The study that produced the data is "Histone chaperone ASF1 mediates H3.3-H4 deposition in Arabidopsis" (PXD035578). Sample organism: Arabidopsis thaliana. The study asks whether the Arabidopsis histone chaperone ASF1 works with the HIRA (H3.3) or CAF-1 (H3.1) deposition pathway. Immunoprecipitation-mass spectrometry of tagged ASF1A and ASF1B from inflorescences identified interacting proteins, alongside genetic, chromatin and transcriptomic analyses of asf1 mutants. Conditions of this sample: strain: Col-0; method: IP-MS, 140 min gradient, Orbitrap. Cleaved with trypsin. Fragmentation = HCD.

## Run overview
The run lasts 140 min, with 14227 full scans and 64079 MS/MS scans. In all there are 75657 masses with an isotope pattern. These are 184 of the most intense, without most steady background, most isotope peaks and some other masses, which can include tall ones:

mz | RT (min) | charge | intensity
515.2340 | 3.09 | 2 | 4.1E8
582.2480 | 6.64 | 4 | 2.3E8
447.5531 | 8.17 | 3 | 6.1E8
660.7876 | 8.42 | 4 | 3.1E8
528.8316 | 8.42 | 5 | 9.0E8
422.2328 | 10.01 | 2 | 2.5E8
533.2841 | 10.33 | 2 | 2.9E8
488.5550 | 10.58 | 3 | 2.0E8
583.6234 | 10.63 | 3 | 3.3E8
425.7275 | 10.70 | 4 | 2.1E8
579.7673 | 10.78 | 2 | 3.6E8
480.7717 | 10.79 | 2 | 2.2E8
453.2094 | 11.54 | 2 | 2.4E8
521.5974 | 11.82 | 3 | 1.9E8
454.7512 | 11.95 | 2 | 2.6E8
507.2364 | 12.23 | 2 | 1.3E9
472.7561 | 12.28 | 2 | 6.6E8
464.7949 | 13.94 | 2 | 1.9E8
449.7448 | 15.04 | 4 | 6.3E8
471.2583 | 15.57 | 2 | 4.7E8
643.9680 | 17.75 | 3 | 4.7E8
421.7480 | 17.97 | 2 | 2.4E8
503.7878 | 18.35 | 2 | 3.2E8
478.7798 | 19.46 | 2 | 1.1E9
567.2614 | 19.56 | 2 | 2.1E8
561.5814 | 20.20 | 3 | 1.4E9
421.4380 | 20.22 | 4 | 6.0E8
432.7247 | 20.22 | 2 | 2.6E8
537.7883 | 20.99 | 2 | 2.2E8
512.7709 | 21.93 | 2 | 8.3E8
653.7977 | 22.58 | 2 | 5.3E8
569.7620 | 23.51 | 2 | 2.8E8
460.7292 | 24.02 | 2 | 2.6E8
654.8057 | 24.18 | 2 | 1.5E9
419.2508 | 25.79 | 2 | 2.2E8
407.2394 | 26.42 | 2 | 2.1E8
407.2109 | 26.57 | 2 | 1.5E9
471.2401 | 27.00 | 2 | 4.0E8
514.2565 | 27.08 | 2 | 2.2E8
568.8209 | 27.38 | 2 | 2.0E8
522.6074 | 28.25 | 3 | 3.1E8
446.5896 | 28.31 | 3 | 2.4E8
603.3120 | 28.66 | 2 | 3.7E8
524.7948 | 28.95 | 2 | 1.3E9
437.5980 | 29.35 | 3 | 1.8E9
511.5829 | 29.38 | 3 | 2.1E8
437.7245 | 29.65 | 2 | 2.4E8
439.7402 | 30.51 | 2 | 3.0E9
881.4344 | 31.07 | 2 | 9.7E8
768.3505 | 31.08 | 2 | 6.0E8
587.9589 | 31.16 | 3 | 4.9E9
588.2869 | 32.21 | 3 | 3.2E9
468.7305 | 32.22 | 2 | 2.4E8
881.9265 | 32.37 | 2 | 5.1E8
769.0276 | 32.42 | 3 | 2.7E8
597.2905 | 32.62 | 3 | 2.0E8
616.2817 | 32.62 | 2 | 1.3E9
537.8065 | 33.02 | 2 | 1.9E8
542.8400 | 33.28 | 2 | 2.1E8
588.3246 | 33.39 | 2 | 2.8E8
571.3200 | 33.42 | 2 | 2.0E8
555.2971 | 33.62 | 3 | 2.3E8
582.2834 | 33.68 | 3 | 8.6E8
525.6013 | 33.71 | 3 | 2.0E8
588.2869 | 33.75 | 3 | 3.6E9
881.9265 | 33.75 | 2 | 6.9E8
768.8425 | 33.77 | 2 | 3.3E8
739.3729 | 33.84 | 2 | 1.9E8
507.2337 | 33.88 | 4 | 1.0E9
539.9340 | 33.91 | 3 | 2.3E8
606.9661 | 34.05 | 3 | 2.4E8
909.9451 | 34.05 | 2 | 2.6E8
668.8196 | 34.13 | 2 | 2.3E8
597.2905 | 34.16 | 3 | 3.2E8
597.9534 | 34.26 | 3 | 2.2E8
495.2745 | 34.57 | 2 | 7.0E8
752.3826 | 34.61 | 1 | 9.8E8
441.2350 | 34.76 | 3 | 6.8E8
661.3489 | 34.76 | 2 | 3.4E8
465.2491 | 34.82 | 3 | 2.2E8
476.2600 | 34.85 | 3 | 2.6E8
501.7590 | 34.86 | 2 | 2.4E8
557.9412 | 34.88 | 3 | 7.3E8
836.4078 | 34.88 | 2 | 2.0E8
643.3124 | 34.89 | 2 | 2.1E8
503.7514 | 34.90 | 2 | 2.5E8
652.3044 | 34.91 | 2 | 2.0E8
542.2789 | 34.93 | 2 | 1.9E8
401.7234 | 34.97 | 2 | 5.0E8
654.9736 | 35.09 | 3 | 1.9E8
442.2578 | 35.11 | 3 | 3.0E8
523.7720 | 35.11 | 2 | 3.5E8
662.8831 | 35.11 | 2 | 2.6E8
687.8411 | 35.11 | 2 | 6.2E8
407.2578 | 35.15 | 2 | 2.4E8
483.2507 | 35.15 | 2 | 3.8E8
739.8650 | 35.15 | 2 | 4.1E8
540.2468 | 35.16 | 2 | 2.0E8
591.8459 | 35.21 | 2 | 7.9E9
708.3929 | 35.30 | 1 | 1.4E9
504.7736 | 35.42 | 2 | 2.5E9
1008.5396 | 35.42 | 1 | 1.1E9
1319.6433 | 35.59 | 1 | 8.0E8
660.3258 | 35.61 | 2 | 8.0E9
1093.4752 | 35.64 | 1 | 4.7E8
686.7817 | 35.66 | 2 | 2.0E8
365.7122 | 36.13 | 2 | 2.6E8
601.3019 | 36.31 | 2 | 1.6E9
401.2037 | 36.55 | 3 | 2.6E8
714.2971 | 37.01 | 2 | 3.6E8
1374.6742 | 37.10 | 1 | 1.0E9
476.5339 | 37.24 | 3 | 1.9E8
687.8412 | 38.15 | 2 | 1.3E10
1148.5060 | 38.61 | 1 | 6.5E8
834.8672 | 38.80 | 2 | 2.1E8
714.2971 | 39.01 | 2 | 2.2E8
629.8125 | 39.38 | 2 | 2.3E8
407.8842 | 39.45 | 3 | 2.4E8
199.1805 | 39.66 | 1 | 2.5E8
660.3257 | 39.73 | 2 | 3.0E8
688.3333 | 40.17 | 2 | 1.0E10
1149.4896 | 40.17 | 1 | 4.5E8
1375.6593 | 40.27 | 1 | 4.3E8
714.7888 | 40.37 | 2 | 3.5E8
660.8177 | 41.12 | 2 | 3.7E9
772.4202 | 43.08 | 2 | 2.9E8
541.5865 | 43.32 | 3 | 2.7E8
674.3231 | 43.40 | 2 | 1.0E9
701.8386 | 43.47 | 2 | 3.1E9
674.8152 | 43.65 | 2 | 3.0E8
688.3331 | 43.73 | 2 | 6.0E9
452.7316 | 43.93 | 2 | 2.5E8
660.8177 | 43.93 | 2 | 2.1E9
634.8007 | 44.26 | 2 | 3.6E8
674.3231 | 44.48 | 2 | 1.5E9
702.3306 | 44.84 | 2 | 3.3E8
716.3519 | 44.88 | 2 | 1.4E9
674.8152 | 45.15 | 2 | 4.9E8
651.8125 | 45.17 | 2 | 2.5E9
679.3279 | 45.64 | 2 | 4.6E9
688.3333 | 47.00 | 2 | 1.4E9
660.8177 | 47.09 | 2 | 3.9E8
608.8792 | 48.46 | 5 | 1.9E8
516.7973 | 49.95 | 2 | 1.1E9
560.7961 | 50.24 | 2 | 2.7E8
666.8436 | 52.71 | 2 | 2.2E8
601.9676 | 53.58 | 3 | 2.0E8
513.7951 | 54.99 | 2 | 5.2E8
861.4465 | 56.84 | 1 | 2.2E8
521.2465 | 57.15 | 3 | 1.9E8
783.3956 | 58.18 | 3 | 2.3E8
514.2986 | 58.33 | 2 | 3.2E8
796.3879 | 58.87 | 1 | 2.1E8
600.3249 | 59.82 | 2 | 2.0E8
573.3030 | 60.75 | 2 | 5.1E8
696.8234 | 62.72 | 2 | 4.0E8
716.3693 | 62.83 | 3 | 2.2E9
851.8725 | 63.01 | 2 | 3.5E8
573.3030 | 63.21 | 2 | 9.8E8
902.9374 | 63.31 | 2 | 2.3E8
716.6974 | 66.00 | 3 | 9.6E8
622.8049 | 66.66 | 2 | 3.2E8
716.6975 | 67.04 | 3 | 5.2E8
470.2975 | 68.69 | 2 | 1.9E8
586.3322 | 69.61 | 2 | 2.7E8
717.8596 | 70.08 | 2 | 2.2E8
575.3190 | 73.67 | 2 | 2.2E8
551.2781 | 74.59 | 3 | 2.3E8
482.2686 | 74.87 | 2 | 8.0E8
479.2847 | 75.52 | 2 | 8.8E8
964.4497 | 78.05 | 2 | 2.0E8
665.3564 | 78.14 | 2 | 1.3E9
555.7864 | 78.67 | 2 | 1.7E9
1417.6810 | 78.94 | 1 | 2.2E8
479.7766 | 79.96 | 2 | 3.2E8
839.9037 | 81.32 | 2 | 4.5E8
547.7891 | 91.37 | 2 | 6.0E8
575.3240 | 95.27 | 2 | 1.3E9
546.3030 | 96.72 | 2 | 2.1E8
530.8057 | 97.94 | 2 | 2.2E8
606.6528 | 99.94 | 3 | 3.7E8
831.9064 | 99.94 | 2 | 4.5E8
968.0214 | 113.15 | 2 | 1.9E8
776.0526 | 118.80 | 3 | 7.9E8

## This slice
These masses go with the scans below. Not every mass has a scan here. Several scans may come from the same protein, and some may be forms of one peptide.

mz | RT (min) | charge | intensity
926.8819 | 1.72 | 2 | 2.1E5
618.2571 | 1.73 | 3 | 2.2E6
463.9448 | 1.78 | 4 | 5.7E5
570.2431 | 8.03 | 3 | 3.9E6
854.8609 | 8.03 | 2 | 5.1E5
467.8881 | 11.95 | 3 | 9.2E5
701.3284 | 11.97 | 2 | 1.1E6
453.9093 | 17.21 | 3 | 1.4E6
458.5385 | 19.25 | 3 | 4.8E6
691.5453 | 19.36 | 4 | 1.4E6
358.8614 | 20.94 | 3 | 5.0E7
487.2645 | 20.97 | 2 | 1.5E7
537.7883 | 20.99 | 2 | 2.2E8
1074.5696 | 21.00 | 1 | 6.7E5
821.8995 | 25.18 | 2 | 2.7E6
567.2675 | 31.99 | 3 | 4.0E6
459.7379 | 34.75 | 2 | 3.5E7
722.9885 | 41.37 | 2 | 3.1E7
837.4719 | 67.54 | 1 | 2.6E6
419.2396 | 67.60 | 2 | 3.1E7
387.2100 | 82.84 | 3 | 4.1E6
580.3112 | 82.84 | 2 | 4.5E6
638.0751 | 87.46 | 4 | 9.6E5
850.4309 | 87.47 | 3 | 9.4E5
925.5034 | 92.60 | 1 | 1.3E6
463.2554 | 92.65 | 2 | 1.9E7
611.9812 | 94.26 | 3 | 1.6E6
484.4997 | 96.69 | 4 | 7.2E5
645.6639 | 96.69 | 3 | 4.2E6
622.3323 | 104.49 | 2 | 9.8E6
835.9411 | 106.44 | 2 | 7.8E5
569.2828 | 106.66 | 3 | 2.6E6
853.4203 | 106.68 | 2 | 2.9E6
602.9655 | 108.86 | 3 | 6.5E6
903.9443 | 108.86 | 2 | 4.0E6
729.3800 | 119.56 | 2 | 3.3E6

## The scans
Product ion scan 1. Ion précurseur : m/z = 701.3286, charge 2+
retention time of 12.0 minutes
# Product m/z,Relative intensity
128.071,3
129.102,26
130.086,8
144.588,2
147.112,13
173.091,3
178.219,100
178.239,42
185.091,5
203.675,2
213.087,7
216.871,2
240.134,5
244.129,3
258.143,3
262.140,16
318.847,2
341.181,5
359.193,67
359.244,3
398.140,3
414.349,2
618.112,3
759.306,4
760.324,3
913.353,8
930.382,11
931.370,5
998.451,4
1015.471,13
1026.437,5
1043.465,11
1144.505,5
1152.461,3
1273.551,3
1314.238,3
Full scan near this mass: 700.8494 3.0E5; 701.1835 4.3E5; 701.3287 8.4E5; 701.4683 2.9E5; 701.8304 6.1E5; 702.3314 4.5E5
Match: KEEENENGIPDK
How sure: 99%
Not ruled out: none
Protein: DEK domain-containing chromatin-associated protein 3 (DEK3, Q9SUA1)
What each peak is: {"359.193": "y3", "129.102": "y1-18", "262.140": "y2", "147.112": "y1", "1015.471": "y9", "930.382": "b8", "1043.465": "b9", "913.353": "b8-17", "130.086": "y1-17", "213.087": "int PD", "185.091": "int PD-28", "240.134": "b2-18", "1144.505": "y10", "341.181": "y3-18", "1026.437": "b9-17", "998.451": "y9-17", "759.306": "b6", "1273.551": "y11", "258.143": "b2", "244.129": "y2-18"}

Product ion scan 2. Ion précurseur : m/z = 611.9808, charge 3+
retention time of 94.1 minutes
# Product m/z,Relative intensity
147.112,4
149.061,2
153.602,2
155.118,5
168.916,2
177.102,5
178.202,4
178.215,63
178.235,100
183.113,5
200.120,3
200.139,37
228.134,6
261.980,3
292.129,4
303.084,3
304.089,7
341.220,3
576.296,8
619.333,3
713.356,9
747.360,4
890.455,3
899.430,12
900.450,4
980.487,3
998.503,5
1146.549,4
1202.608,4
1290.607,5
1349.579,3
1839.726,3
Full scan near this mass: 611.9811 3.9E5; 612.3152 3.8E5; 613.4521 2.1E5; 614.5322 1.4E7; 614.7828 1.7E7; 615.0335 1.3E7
Match: NILGFSGFVWHGDEKK
How sure: 99%
Not ruled out: none
Protein: DEK domain-containing chromatin-associated protein 3 (DEK3, Q9SUA1)
What each peak is: {"200.139": "a2", "899.430": "y7", "713.356": "y6", "576.296": "y5", "228.134": "b2", "998.503": "y8", "147.112": "y1", "292.129": "int GFS", "747.360": "y13^2+", "980.487": "y8-18", "341.220": "b3"}

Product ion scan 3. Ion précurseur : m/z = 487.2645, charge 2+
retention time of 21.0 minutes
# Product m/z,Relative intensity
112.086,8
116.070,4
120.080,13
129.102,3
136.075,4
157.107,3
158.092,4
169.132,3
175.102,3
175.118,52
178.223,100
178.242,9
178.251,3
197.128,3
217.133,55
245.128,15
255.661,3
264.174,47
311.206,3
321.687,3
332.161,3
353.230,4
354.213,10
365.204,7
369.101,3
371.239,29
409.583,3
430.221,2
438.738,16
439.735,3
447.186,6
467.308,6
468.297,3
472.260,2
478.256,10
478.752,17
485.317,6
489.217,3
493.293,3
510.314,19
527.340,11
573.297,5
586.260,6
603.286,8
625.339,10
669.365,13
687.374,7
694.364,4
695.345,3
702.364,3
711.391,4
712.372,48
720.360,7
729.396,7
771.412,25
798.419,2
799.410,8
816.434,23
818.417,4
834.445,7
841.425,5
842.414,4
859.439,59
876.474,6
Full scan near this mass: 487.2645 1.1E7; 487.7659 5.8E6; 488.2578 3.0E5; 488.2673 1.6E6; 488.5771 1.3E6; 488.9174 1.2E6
Match: PFSDRPVR
How sure: 99%
Not ruled out: none
Protein: DEK domain-containing chromatin-associated protein 3 (DEK3, Q9SUA1)
What each peak is: {"859.439": "y7-17", "217.133": "a2", "175.118": "y1", "712.372": "y6-17", "264.174": "y4^2+", "371.239": "y3", "771.412": "a7", "510.314": "y4-17", "478.752": "precursor-17^2+", "438.738": "y7^2+", "245.128": "b2", "120.080": "immonium F", "527.340": "y4", "478.256": "precursor-18^2+", "354.213": "y3-17", "625.339": "y5-17", "799.410": "b7", "603.286": "b5", "112.086": "immonium R-17", "365.204": "y6^2+", "729.396": "y6", "447.186": "b4", "876.474": "y7", "586.260": "b5-17", "158.092": "y1-17", "353.230": "y3-18", "711.391": "y6-18", "255.661": "y4-17^2+", "332.161": "b3", "197.128": "int PV", "321.687": "y5^2+", "169.132": "int PV-28", "157.107": "y1-18", "430.221": "y7-17^2+"}

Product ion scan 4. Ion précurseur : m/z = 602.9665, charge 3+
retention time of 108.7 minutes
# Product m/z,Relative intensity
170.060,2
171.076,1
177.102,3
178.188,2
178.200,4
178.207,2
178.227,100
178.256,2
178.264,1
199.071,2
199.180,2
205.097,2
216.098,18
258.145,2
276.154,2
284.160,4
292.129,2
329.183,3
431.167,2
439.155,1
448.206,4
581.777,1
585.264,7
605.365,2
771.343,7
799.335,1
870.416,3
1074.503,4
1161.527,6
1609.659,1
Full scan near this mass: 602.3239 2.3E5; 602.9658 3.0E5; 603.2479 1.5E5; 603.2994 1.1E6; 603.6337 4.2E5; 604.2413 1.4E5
Match: TNILGFSGFVWHGDEK
How sure: 99%
Not ruled out: none
Protein: DEK domain-containing chromatin-associated protein 3 (DEK3, Q9SUA1)
What each peak is: {"216.098": "b2", "585.264": "y5", "771.343": "y6", "1161.527": "y10", "1074.503": "y9", "448.206": "y4", "329.183": "b3", "870.416": "y7", "276.154": "y2", "258.145": "y2-18", "199.071": "b2-17", "292.129": "int GFS", "439.155": "int HGDE"}

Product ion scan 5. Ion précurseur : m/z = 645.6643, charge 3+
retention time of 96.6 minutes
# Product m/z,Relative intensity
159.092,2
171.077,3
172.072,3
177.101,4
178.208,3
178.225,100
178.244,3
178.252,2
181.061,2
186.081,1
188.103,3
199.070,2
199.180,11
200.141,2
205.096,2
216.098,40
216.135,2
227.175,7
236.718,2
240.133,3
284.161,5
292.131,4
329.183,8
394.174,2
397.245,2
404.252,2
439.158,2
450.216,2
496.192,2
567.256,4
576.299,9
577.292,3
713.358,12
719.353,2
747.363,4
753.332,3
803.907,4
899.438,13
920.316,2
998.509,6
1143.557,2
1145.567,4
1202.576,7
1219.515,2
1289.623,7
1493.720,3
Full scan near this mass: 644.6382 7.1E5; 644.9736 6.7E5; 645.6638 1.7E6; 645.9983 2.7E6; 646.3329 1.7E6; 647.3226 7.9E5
Against scan 2, this peptide measures about 101.05 Da heavier. Recurring here: scan 2's y5, y6, y7, y8 and y13^2+. Moved by the same mass: that scan's b2 to 329.183 (b3 here).
Match: TNILGFSGFVWHGDEKK
How sure: 99%
Not ruled out: none
Protein: DEK domain-containing chromatin-associated protein 3 (DEK3, Q9SUA1)
What each peak is: {"216.098": "b2", "899.438": "y7", "713.358": "y6", "199.180": "int IL-28", "576.299": "y5", "329.183": "b3", "227.175": "int IL", "1289.623": "y11", "998.509": "y8", "803.907": "y14^2+", "747.363": "y13^2+", "1145.567": "y9", "177.101": "int GF-28", "292.131": "int GFS", "188.103": "a2", "1493.720": "y13", "439.158": "int HGDE", "404.252": "y3", "205.096": "int GF", "159.092": "immonium W", "199.070": "b2-17", "450.216": "y7^2+", "496.192": "int WHGD"}

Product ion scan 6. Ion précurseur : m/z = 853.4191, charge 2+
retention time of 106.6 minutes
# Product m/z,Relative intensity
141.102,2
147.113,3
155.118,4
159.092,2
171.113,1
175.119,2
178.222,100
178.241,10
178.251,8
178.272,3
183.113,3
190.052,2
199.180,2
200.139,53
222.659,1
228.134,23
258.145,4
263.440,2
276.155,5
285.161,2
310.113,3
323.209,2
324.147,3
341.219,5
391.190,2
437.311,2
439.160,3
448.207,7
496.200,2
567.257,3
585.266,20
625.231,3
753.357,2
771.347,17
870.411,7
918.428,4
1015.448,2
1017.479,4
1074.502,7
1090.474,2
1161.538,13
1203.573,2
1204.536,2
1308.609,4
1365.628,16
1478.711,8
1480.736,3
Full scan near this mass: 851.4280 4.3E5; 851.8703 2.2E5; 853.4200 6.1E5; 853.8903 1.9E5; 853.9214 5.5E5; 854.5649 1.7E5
Compared with scan 4, this peptide measures about 101.05 Da lighter. The peaks in common include scan 4's y2, y4, y5, y6, y7, y9 and y10. Shifted by that mass: that scan's b3 to 228.134 (b2 here).
Match: NILGFSGFVWHGDEK
How sure: 99%
Not ruled out: none
Protein: DEK domain-containing chromatin-associated protein 3 (DEK3, Q9SUA1)
What each peak is: {"200.139": "a2", "228.134": "b2", "585.266": "y5", "771.347": "y6", "1365.628": "y12", "1161.538": "y10", "1478.711": "y13", "448.207": "y4", "1074.502": "y9", "870.411": "y7", "276.155": "y2", "341.219": "b3", "258.145": "y2-18", "1017.479": "y8", "1308.609": "y11", "147.113": "y1", "310.113": "int HGD", "439.160": "int HGDE", "324.147": "int WH", "567.257": "y5-18", "323.209": "b3-18", "159.092": "immonium W", "171.113": "int LG"}

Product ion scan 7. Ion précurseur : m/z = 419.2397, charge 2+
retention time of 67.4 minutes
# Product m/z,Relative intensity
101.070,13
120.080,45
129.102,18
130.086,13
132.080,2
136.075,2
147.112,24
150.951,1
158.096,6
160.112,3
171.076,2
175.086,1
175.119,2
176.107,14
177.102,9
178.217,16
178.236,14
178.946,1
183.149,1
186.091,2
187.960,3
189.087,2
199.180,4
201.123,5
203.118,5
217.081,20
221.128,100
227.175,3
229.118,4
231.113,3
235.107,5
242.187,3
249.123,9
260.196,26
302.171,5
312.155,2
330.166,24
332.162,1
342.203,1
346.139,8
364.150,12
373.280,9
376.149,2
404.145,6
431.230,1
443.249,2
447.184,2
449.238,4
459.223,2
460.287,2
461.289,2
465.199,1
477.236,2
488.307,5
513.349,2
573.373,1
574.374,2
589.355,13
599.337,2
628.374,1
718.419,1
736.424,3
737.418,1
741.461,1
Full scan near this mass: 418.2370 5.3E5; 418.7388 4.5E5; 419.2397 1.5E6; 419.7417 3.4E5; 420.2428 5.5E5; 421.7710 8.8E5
Match: TFTDILK
How sure: 99%
Not ruled out: none
Protein: DEK domain-containing chromatin-associated protein 3 (DEK3, Q9SUA1) (or a close relative)
What each peak is: {"221.128": "a2", "120.080": "immonium F", "260.196": "y2", "330.166": "int TDI", "147.112": "y1", "217.081": "int TD", "129.102": "y1-18", "589.355": "y5", "130.086": "y1-17", "364.150": "int FTD", "373.280": "y3", "249.123": "b2", "346.139": "int FTD-18", "201.123": "int DI-28", "488.307": "y4", "199.180": "int IL-28", "229.118": "int DI", "242.187": "y2-18", "736.424": "y6", "231.113": "b2-18", "227.175": "int IL", "447.184": "b4-18", "189.087": "int TD-28", "477.236": "int FTDI", "443.249": "int TDIL", "312.155": "int TDI-18", "718.419": "y6-18", "332.162": "b3-18", "465.199": "b4", "342.203": "int DIL"}

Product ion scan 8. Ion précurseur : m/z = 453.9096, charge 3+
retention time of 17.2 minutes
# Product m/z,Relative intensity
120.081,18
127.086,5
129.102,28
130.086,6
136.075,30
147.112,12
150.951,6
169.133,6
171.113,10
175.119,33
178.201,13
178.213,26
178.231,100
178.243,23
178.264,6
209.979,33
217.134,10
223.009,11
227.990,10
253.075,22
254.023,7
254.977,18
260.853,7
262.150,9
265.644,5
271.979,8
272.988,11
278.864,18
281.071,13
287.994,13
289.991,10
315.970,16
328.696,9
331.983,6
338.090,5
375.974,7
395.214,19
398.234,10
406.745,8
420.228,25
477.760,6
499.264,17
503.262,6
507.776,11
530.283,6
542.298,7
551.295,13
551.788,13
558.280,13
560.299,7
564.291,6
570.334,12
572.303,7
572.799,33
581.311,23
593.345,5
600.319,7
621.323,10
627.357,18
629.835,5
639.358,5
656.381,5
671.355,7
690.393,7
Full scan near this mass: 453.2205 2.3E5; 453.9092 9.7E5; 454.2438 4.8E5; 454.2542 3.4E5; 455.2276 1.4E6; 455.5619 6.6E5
Match: TPFSDRPVRER
How sure: 95%
Not ruled out: none
Protein: DEK domain-containing chromatin-associated protein 3 (DEK3, Q9SUA1)
What each peak is: {"572.799": "y9-17^2+", "175.119": "y1", "420.228": "y10^3+", "581.311": "y9^2+", "120.081": "immonium F", "499.264": "y8-17^2+", "507.776": "y8^2+", "398.234": "y6-17^2+", "621.323": "y10-17^2+", "171.113": "a2", "328.696": "y5^2+", "406.745": "y6^2+", "572.303": "y9-18^2+", "542.298": "y4-17", "639.358": "y5-17", "629.835": "y10^2+", "656.381": "y5"}

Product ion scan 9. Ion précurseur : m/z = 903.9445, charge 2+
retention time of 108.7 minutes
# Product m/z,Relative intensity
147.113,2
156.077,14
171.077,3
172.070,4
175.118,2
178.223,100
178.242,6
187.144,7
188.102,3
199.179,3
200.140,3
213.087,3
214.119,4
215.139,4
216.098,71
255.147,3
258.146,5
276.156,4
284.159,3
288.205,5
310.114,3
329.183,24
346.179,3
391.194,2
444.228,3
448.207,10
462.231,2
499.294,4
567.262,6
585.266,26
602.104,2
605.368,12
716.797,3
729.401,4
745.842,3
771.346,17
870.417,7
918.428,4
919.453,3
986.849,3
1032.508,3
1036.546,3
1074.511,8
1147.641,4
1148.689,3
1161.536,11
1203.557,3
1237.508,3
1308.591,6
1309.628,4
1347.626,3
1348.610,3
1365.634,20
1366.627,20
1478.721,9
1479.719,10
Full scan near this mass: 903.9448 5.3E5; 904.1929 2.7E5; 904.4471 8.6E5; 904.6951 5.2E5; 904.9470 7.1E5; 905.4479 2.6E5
Same neutral mass as scan 4, in a different charge state and at about the same time. Shared peaks include that scan's b3, y2, y4, y5, y6, y7, y9 and y10.
Match: TNILGFSGFVWHGDEK
How sure: 99%
Not ruled out: none
Protein: DEK domain-containing chromatin-associated protein 3 (DEK3, Q9SUA1)
What each peak is: {"216.098": "b2", "585.266": "y5", "329.183": "b3", "1366.627": "y12 M+1", "1365.634": "y12", "771.346": "y6", "1161.536": "y10", "448.207": "y4", "1479.719": "y13 M+1", "1478.721": "y13", "1074.511": "y9", "870.417": "y7", "567.262": "y5-18", "1308.591": "y11", "258.146": "y2-18", "276.156": "y2", "499.294": "b5", "1348.610": "y12-17", "919.453": "b9-18", "1347.626": "y12-18", "310.114": "int HGD", "1036.546": "b10", "188.102": "a2", "147.113": "y1"}

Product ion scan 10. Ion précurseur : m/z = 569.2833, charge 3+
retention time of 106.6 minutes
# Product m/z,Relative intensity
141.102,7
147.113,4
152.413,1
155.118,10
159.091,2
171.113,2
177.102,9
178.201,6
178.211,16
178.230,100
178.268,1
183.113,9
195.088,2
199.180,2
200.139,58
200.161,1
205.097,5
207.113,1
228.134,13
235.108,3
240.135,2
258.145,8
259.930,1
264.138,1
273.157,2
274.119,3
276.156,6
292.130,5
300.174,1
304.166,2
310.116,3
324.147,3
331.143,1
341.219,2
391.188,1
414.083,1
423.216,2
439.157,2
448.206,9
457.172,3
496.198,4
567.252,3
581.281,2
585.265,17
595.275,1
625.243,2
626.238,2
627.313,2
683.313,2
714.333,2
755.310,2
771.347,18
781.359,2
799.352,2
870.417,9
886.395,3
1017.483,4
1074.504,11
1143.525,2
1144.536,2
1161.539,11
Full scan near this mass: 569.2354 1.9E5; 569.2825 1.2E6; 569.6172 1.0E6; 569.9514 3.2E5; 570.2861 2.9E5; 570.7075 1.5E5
Same neutral mass as scan 6, at another charge and at about the same time. The peaks in common include that scan's y2, y4, y5, y6, y7, y8, y9 and y10.
Match: NILGFSGFVWHGDEK
How sure: 99%
Not ruled out: none
Protein: DEK domain-containing chromatin-associated protein 3 (DEK3, Q9SUA1)
What each peak is: {"200.139": "a2", "771.347": "y6", "585.265": "y5", "228.134": "b2", "1161.539": "y10", "1074.504": "y9", "870.417": "y7", "177.102": "int GF-28", "448.206": "y4", "258.145": "y2-18", "276.156": "y2", "292.130": "int GFS", "205.097": "int GF", "1017.483": "y8", "147.113": "y1", "496.198": "int WHGD", "310.116": "int HGD", "324.147": "int WH", "567.252": "y5-18", "235.108": "int FS", "274.119": "int GFS-18", "171.113": "int LG", "439.157": "int HGDE", "341.219": "b3", "195.088": "int HG", "159.091": "immonium W", "304.166": "int GFV", "683.313": "y12^2+", "423.216": "int VWH", "1144.536": "y10-18 M+1", "1143.525": "y10-18", "391.188": "y3", "207.113": "int FS-28"}

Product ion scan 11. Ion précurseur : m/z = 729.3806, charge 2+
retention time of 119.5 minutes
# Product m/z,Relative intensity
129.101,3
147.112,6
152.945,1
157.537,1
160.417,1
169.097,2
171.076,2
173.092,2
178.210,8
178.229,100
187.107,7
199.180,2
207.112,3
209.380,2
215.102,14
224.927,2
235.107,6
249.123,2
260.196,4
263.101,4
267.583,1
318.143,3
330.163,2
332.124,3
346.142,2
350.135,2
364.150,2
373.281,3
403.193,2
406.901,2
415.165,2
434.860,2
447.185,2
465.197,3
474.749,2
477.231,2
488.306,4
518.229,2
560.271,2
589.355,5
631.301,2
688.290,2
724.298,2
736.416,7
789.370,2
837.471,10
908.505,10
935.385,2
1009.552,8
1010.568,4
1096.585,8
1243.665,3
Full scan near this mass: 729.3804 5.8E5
Against scan 7, the neutral mass is about 620.28 Da heavier. Shared peaks include scan 7's y1, y2, y3, y4, y5 and y6.
Match: VDFSTATFTDILK
How sure: 99%
Not ruled out: none
Protein: DEK domain-containing chromatin-associated protein 3 (DEK3, Q9SUA1)
What each peak is: {"215.102": "b2", "837.471": "y7", "908.505": "y8", "1096.585": "y10", "1009.552": "y9", "736.416": "y6", "187.107": "a2", "147.112": "y1", "589.355": "y5", "260.196": "y2", "488.306": "y4", "373.281": "y3", "465.197": "int TFTD", "332.124": "int DFS-18", "129.101": "y1-18", "477.231": "int FTDI", "364.150": "int FTD", "330.163": "int TDI", "350.135": "int DFS"}

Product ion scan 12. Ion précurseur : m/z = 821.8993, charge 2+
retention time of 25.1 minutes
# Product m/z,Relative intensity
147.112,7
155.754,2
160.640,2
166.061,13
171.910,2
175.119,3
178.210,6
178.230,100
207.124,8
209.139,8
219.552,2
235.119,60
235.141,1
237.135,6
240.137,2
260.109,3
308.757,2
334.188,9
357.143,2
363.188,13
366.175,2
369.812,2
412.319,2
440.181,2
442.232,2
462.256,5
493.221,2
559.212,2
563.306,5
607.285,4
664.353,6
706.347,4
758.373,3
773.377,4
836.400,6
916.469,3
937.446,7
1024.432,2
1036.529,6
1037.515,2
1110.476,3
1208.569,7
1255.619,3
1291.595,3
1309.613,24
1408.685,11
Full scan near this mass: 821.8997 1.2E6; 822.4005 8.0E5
Match: PHVTGDVTGDTTVSEK
How sure: 99%
Not ruled out: none
Protein: DEK domain-containing chromatin-associated protein 3 (DEK3, Q9SUA1)
What each peak is: {"235.119": "b2", "1309.613": "y13", "363.188": "y3", "1408.685": "y14", "334.188": "b3", "209.139": "int HV-28", "207.124": "a2", "1208.569": "y12", "937.446": "y9", "147.112": "y1", "664.353": "y6", "237.135": "int HV", "1036.529": "y10", "836.400": "y8", "462.256": "y4", "563.306": "y5", "773.377": "y15^2+", "607.285": "b6", "706.347": "b7", "1291.595": "y13-18"}

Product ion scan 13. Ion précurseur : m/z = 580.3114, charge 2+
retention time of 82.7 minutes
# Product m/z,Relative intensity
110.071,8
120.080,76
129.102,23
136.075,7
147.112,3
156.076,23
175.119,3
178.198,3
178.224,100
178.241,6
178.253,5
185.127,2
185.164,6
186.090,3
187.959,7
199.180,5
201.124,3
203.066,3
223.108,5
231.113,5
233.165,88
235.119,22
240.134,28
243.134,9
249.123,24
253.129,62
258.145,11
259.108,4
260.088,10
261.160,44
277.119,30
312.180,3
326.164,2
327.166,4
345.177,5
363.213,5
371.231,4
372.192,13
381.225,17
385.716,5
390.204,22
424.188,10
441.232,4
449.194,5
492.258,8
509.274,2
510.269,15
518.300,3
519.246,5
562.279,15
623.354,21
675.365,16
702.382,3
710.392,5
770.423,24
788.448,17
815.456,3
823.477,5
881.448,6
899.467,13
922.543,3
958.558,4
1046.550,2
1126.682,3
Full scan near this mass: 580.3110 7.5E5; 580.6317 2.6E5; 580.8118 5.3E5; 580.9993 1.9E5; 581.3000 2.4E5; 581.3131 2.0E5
Match: LFEFLEKPH
How sure: 99%
Not ruled out: none
Protein: DEK domain-containing chromatin-associated protein 3 (DEK3, Q9SUA1)
What each peak is: {"233.165": "a2", "120.080": "immonium F", "253.129": "y2", "261.160": "b2", "277.119": "int FE", "240.134": "int EK-18", "770.423": "y6", "249.123": "int FE-28", "156.076": "y1", "390.204": "b3", "235.119": "y2-18", "623.354": "y5", "381.225": "y3", "510.269": "y4", "372.192": "b3-18", "899.467": "y7", "258.145": "int EK", "424.188": "int FEF", "243.134": "int LE", "110.071": "immonium H", "492.258": "y4-18", "881.448": "y7-18", "519.246": "int EFLE", "385.716": "y6^2+", "363.213": "y3-18", "259.108": "int FE-18", "441.232": "y7-18^2+", "371.231": "int LEK", "518.300": "int FLEK", "312.180": "y5^2+"}

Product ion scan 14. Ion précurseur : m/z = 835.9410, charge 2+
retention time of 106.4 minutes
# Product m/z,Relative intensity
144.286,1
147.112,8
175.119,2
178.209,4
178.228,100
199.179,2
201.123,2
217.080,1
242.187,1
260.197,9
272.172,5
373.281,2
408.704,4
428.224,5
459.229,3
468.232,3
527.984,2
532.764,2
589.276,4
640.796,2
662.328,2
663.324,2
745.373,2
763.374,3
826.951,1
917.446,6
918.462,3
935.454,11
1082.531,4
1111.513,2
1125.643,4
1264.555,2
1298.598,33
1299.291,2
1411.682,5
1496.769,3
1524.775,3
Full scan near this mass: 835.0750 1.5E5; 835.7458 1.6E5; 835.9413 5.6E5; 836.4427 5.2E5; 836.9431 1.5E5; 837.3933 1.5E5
Against scan 11, this peptide measures about 213.12 Da heavier. Shared peaks include that scan's y1, y2 and y3. Moved by the same mass: that scan's b2 to 428.224 (b3 here).
Match: (cam)-RVDFSTATFTDILK
How sure: 55%
Not ruled out: RVD(cam)FSTATFTDILK (prob. 10%)
Positional isomers that this scan does not fully resolve.
Protein: DEK domain-containing chromatin-associated protein 3 (DEK3, Q9SUA1), if the peptide is right
What each peak is, assuming the first: {"1298.598": "b11", "935.454": "b8", "260.197": "y2", "147.112": "y1", "917.446": "b8-18", "428.224": "b3", "1411.682": "b12", "408.704": "b7-18^2+", "1082.531": "b9", "459.229": "b8-18^2+", "1496.769": "a13", "763.374": "b6", "1524.775": "b13", "468.232": "b8^2+", "532.764": "b9-18^2+", "745.373": "b6-18", "373.281": "y3", "640.796": "b11-18^2+", "662.328": "b5", "242.187": "y2-18", "217.080": "int TD"}

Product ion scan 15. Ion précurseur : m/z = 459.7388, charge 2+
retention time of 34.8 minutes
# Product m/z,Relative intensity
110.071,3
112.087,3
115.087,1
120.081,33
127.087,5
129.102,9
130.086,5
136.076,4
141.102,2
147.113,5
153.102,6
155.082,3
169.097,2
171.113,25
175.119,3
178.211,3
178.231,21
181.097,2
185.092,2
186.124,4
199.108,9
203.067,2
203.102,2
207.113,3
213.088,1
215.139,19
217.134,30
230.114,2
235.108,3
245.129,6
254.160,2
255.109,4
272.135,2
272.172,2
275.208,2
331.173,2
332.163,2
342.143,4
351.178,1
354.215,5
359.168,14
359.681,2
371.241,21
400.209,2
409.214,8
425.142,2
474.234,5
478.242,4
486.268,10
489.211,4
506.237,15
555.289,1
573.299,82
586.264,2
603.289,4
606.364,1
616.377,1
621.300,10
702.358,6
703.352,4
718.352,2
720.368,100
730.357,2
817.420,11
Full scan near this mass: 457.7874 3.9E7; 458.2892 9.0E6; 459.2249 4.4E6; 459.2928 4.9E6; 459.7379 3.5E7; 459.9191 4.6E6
Match: TPFSDRPV
How sure: 99%
Not ruled out: none
Protein: DEK domain-containing chromatin-associated protein 3 (DEK3, Q9SUA1)
What each peak is: {"720.368": "y6", "573.299": "y5", "120.081": "immonium F", "217.134": "int PF-28", "171.113": "a2", "371.241": "y3", "215.139": "y2", "506.237": "int FSDR", "359.168": "int SDR", "817.420": "y7", "486.268": "y4", "199.108": "b2", "409.214": "y7^2+", "702.358": "y6-18", "245.129": "int PF", "354.215": "y3-17", "603.289": "int PFSDR", "207.113": "int FS-28", "235.108": "int FS", "112.087": "immonium R-17", "332.163": "int PFS", "181.097": "b2-18", "400.209": "y7-18^2+", "254.160": "int RP", "203.067": "int SD", "272.135": "int DR", "555.289": "y5-18"}

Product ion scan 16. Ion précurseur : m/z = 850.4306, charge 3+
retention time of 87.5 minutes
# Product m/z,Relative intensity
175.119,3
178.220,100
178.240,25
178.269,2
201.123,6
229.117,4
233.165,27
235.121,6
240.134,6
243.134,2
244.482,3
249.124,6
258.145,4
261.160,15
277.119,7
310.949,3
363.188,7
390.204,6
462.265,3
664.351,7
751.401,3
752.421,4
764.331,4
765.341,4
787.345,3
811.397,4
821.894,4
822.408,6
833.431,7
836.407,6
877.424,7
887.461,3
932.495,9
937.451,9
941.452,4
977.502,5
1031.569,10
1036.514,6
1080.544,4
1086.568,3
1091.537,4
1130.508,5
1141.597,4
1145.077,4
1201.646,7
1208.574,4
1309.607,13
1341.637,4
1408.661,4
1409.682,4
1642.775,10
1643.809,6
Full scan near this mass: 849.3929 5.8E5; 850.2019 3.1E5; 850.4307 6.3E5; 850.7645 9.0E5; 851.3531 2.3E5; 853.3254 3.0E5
Against scan 12, the neutral mass is about 906.49 Da heavier. Shared peaks include that scan's y3, y6, y8, y9, y10, y12, y13 and y14. Moved by the same mass: that scan's b2 to 1141.597 (b9 here).
Match: LFEFLEKPHVTGDVTGDTTVSEK
How sure: 99%
Not ruled out: none
Protein: DEK domain-containing chromatin-associated protein 3 (DEK3, Q9SUA1)
What each peak is: {"233.165": "a2", "261.160": "b2", "1309.607": "y13", "1642.775": "y16", "937.451": "y9", "363.188": "y3", "877.424": "y17-17^2+", "664.351": "y6", "390.204": "b3", "836.407": "y8", "1036.514": "y10", "1145.077": "y21^2+", "1141.597": "b9", "1408.661": "y14", "1208.574": "y12", "821.894": "y16^2+", "1080.544": "y20^2+", "258.145": "y2-18", "941.452": "y18-18^2+"}

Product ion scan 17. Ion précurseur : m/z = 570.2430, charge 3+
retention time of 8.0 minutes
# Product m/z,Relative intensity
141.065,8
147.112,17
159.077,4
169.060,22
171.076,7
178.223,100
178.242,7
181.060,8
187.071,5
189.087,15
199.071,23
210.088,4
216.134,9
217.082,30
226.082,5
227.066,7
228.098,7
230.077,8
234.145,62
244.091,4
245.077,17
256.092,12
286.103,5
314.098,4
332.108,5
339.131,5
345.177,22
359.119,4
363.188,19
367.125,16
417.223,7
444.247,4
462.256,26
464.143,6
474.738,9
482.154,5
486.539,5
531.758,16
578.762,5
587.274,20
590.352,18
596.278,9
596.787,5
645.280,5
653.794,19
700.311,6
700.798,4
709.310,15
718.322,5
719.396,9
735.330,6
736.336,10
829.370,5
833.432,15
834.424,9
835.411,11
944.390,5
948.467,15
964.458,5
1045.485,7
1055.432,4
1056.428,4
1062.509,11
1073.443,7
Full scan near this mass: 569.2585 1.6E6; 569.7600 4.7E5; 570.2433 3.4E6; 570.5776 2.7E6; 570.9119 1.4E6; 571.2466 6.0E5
Match: EGSEDENDNEKVESK
How sure: 99%
Not ruled out: none
Protein: DEK domain-containing chromatin-associated protein 3 (DEK3, Q9SUA1)
What each peak is: {"234.145": "y2", "217.082": "int SE", "462.256": "y4", "199.071": "int SE-18", "345.177": "y3-18", "169.060": "b2-18", "587.274": "y10-18^2+", "653.794": "y11^2+", "363.188": "y3", "590.352": "y5", "147.112": "y1", "245.077": "int ED", "531.758": "y9^2+", "948.467": "y8", "833.432": "y7", "189.087": "int SE-28", "709.310": "y12-18^2+", "256.092": "b3-18", "1062.509": "y9", "474.738": "y8^2+", "719.396": "y6", "596.278": "y10^2+", "216.134": "y2-18", "230.077": "int ND", "227.066": "int ED-18", "417.223": "y7^2+", "1045.485": "y9-17", "332.108": "int SED", "718.322": "y12^2+", "187.071": "b2", "226.082": "int EN-18", "645.280": "y11-17^2+", "444.247": "y4-18", "314.098": "int SED-18", "359.119": "int DEN", "159.077": "a2", "244.091": "int EN"}

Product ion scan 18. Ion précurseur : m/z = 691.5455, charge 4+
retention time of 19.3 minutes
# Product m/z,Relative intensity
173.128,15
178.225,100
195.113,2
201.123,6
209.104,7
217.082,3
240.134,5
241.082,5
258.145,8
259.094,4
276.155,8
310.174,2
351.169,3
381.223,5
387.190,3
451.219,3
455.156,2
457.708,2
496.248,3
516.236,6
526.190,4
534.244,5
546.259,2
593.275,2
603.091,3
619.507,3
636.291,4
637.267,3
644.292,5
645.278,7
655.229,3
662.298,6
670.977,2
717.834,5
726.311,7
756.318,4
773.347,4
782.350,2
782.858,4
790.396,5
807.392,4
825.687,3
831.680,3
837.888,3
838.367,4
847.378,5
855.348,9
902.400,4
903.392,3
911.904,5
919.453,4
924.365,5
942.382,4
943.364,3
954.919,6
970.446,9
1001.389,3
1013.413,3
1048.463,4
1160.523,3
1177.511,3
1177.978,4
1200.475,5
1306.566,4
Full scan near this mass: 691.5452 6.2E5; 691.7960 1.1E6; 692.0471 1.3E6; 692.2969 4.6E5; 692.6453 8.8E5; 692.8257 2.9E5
Match: SLAHSDDESEEEKEEEEKQEEEK
How sure: 99%
Not ruled out: none
Protein: DEK domain-containing chromatin-associated protein 3 (DEK3, Q9SUA1)
What each peak is: {"173.128": "a2", "855.348": "b8", "276.155": "y2", "258.145": "y2-18", "645.278": "y5-17", "726.311": "b7", "209.104": "int AH", "954.919": "y15^2+", "662.298": "y5", "201.123": "b2", "516.236": "y4-18", "717.834": "y11^2+", "644.292": "y5-18", "924.365": "b9-18", "790.396": "y6", "241.082": "int EE-18", "534.244": "y4", "1200.475": "b11", "1177.978": "y19^2+", "773.347": "y12-18^2+", "902.400": "y7-17", "259.094": "int EE", "942.382": "b9", "1306.566": "y10", "1048.463": "y8", "838.367": "y13-17^2+", "919.453": "y7", "782.858": "y12^2+ M+1", "451.219": "y7-18^2+", "387.190": "y3-18", "1177.511": "y9", "217.082": "int ES", "496.248": "b5", "782.350": "y12^2+", "593.275": "b6-18"}

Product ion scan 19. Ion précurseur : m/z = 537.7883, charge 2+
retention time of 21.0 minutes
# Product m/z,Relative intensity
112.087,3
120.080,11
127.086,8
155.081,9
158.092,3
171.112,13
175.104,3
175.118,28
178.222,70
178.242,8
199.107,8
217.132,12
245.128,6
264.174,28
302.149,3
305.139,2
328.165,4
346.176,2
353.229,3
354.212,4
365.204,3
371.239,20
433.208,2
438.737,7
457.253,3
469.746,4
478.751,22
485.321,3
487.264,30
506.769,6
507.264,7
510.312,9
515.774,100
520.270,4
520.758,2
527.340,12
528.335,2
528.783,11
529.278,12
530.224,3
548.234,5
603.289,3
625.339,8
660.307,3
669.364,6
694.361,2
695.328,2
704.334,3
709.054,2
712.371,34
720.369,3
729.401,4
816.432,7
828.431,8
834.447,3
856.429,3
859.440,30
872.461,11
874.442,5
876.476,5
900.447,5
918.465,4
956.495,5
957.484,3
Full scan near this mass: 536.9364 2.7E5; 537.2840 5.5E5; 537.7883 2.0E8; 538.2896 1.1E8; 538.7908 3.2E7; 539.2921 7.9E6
Compared with scan 3, this peptide measures about 101.05 Da heavier. The two peak together, so the shorter may have broken off the longer in the ion source. The peaks in common include that scan's y1, y3, y4, y4^2+, y6, y6^2+, y7 and y7^2+. Moved by the same mass: scan 3's b2 to 346.176 (b3 here), b3 to 433.208 (b4 here), b4 to 548.234 (b5 here), b5 to 704.334 (b6 here), b7 to 900.447 (b8 here).
Match: TPFSDRPVR
How sure: 99%
Not ruled out: none
Protein: DEK domain-containing chromatin-associated protein 3 (DEK3, Q9SUA1)
What each peak is: {"712.371": "y6-17", "859.440": "y7-17", "487.264": "y8^2+", "264.174": "y4^2+", "175.118": "y1", "478.751": "y8-17^2+", "371.239": "y3", "171.112": "a2", "217.132": "int PF-28", "529.278": "precursor-17^2+", "527.340": "y4", "872.461": "a8", "528.783": "precursor-18^2+", "120.080": "immonium F", "510.312": "y4-17", "625.339": "y5-17", "199.107": "b2", "438.737": "y7^2+", "245.128": "int PF", "876.476": "y7", "956.495": "y8-17", "900.447": "b8", "548.234": "b5", "354.212": "y3-17", "729.401": "y6", "328.165": "b3-18", "704.334": "b6", "353.229": "y3-18", "112.087": "immonium R-17", "365.204": "y6^2+", "530.224": "b5-18", "158.092": "y1-17", "603.289": "int PFSDR", "346.176": "b3", "433.208": "b4"}

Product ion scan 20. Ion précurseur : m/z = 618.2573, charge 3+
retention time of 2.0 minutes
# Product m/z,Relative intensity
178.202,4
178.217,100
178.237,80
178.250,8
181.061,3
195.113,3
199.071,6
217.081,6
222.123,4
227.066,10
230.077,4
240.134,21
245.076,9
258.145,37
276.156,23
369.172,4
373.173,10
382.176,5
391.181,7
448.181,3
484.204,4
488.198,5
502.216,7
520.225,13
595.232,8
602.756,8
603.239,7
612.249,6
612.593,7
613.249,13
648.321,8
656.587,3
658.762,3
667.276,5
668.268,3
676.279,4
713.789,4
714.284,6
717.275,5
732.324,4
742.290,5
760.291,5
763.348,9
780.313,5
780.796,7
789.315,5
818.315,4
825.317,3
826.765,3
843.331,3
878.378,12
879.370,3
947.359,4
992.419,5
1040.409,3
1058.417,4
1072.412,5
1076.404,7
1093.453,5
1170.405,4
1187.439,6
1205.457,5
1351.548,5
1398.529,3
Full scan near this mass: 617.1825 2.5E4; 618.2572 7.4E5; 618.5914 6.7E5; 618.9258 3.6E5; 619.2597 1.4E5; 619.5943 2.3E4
Match: EDEKEETNDDKEDEK
How sure: 99%
Not ruled out: none
Protein: DEK domain-containing chromatin-associated protein 3 (DEK3, Q9SUA1)
What each peak is: {"258.145": "y2-18", "276.156": "y2", "613.249": "b5-18", "520.225": "y4", "878.378": "y7", "373.173": "y3-18", "227.066": "b2-18", "245.076": "b2", "763.348": "y6", "602.756": "y10-18^2+", "648.321": "y5", "603.239": "y10-17^2+", "391.181": "y3", "502.216": "b4", "612.593": "precursor-17^3+", "780.796": "b13-17^2+", "217.081": "a2", "1187.439": "b10-18", "612.249": "precursor-18^3+", "1093.453": "y9", "667.276": "b11^2+", "742.290": "b6-18", "992.419": "y8", "382.176": "y6^2+", "780.313": "b13-18^2+", "1072.412": "b9-18", "488.198": "b8^2+", "789.315": "b13^2+", "1205.457": "b10", "760.291": "b6", "1351.548": "y11", "484.204": "b4-18", "676.279": "y11^2+", "230.077": "int ND", "843.331": "b7-18", "658.762": "b11-17^2+"}

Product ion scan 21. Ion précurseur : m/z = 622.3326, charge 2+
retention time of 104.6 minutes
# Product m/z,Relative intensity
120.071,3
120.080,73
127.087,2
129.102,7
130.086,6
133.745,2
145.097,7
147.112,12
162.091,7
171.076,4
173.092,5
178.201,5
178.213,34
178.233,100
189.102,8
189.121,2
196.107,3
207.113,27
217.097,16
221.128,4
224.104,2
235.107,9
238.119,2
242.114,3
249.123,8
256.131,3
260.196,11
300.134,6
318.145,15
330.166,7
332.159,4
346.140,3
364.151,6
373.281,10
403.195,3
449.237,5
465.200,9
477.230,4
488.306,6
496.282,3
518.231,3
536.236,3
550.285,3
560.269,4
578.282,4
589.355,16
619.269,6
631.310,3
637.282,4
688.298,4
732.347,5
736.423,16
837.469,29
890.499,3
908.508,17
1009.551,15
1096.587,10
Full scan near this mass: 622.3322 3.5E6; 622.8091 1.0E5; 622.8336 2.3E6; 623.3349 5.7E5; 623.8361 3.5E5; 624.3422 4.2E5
Compared with scan 11, the neutral mass is about 214.10 Da lighter. The peaks in common include that scan's y3, y4, y5, y6, y7, y8, y9 and y10.
Match: FSTATFTDILK
How sure: 99%
Not ruled out: none
Protein: DEK domain-containing chromatin-associated protein 3 (DEK3, Q9SUA1)
What each peak is: {"120.080": "immonium F", "837.469": "y7", "207.113": "a2", "908.508": "y8", "589.355": "y5", "217.097": "b2-18", "736.423": "y6", "1009.551": "y9", "318.145": "b3-18", "147.112": "y1", "260.196": "y2", "373.281": "y3", "1096.587": "y10", "465.200": "int TFTD", "235.107": "b2", "249.123": "int TF", "129.102": "y1-18", "330.166": "int TDI", "145.097": "int TA-28", "130.086": "y1-17", "364.151": "int FTD", "488.306": "y4", "173.092": "int TA", "477.230": "int FTDI", "221.128": "int TF-28", "890.499": "y8-18", "346.140": "int FTD-18"}

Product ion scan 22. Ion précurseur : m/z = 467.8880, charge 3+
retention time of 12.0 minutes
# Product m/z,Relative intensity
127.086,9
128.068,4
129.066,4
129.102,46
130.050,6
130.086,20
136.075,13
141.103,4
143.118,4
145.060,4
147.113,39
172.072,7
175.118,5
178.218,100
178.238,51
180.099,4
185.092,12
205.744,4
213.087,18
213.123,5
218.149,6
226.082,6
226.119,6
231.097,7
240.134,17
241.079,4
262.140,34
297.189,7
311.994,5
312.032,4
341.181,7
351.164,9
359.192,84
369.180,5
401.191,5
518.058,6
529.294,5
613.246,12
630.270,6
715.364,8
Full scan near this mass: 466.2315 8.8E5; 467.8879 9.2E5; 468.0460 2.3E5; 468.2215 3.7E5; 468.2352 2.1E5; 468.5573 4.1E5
The same neutral mass as scan 1, in a different charge state and at about the same time. Shared peaks include scan 1's y1, y2 and y3.
Match: KEEENENGIPDK
How sure: 90%
Not ruled out: none
Protein: DEK domain-containing chromatin-associated protein 3 (DEK3, Q9SUA1)
What each peak is: {"359.192": "y3", "129.102": "y1-18", "147.113": "y1", "262.140": "y2", "130.086": "y1-17", "213.087": "int PD", "240.134": "b2-18", "613.246": "b5-17", "185.092": "b3-18^2+", "341.181": "y3-18", "172.072": "int NG", "630.270": "b5", "529.294": "y5", "369.180": "b3-18", "180.099": "y3^2+"}

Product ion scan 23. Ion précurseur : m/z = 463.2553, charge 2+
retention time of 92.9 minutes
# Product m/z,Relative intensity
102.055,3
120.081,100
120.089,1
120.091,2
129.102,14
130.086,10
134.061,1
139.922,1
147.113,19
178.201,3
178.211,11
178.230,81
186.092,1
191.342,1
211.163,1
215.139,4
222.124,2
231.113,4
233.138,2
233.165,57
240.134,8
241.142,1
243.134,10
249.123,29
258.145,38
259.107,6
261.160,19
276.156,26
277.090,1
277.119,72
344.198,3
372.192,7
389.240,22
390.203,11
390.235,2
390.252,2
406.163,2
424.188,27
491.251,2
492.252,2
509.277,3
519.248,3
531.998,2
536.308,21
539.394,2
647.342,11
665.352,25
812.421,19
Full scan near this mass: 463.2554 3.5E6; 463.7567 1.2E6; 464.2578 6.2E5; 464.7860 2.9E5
Relative to scan 13, this peptide measures about 234.11 Da lighter. The peaks in common include that scan's b2 and b3. Moved by the same mass: scan 13's y3 to 147.113 (y1 here), y4 to 276.156 (y2 here), y5 to 389.240 (y3 here), y6 to 536.308 (y4 here), y7 to 665.352 (y5 here).
Match: LFEFLEK
How sure: 99%
Not ruled out: none
Protein: DEK domain-containing chromatin-associated protein 3 (DEK3, Q9SUA1) (or a close relative)
What each peak is: {"120.081": "immonium F", "277.119": "int FE", "233.165": "a2", "258.145": "y2-18", "249.123": "int FE-28", "424.188": "int FEF", "276.156": "y2", "665.352": "y5", "389.240": "y3", "536.308": "y4", "147.113": "y1", "261.160": "b2", "812.421": "y6", "129.102": "y1-18", "390.203": "b3", "647.342": "y5-18", "130.086": "y1-17", "243.134": "int LE", "372.192": "b3-18", "259.107": "int FE-18", "215.139": "int LE-28", "102.055": "immonium E", "519.248": "int EFLE"}

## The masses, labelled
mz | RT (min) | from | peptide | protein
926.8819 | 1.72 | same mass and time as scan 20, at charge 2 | EDEKEETNDDKEDEK | DEK3
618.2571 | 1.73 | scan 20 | EDEKEETNDDKEDEK | DEK3
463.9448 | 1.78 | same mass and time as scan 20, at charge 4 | EDEKEETNDDKEDEK | DEK3
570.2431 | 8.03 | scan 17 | EGSEDENDNEKVESK | DEK3
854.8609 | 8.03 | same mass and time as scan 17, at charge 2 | EGSEDENDNEKVESK | DEK3
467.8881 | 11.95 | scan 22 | KEEENENGIPDK | DEK3
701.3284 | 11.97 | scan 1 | KEEENENGIPDK | DEK3
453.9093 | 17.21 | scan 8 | TPFSDRPVRER | DEK3
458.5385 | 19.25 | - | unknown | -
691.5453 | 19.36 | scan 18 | SLAHSDDESEEEKEEEEKQEEEK | DEK3
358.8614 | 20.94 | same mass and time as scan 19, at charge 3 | TPFSDRPVR | DEK3
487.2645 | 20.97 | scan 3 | PFSDRPVR | DEK3
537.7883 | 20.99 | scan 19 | TPFSDRPVR | DEK3
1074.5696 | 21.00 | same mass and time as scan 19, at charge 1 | TPFSDRPVR | DEK3
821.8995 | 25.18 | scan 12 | PHVTGDVTGDTTVSEK | DEK3
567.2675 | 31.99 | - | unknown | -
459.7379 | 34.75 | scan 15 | TPFSDRPV | DEK3
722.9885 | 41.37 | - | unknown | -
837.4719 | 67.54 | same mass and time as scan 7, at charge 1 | TFTDILK | DEK3 (or a close relative)
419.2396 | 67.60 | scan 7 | TFTDILK | DEK3 (or a close relative)
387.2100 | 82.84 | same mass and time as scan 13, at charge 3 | LFEFLEKPH | DEK3
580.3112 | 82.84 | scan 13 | LFEFLEKPH | DEK3
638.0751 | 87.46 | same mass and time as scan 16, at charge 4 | LFEFLEKPHVTGDVTGDTTVSEK | DEK3
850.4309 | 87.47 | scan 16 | LFEFLEKPHVTGDVTGDTTVSEK | DEK3
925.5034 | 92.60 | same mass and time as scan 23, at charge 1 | LFEFLEK | DEK3 (or a close relative)
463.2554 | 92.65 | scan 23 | LFEFLEK | DEK3 (or a close relative)
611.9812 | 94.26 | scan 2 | NILGFSGFVWHGDEKK | DEK3
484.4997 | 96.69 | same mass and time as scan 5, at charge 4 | TNILGFSGFVWHGDEKK | DEK3
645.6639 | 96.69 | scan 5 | TNILGFSGFVWHGDEKK | DEK3
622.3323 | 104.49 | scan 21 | FSTATFTDILK | DEK3
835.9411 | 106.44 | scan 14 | (cam)-RVDFSTATFTDILK (uncertain) | DEK3, if the peptide is right
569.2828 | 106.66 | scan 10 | NILGFSGFVWHGDEK | DEK3
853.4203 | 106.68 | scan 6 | NILGFSGFVWHGDEK | DEK3
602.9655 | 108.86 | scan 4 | TNILGFSGFVWHGDEK | DEK3
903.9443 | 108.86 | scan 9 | TNILGFSGFVWHGDEK | DEK3
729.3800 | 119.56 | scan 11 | VDFSTATFTDILK | DEK3

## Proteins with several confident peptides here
- Scans 1, 2, 3, 4, 5, 6, 7, 8, 9, 10, 11, 12, 13, 15, 16, 17, 18, 19, 20, 21, 22 and 23: 19 peptides of DEK domain-containing chromatin-associated protein 3 (DEK3, Q9SUA1). These scans cover residues 245-259, 263-277, 313-323, 390-406, 448-470, 515-537, 545-556 and 693-705 of its 763 residues. 2 of the peptides could also come from a close relative. Scan 14 may belong here too.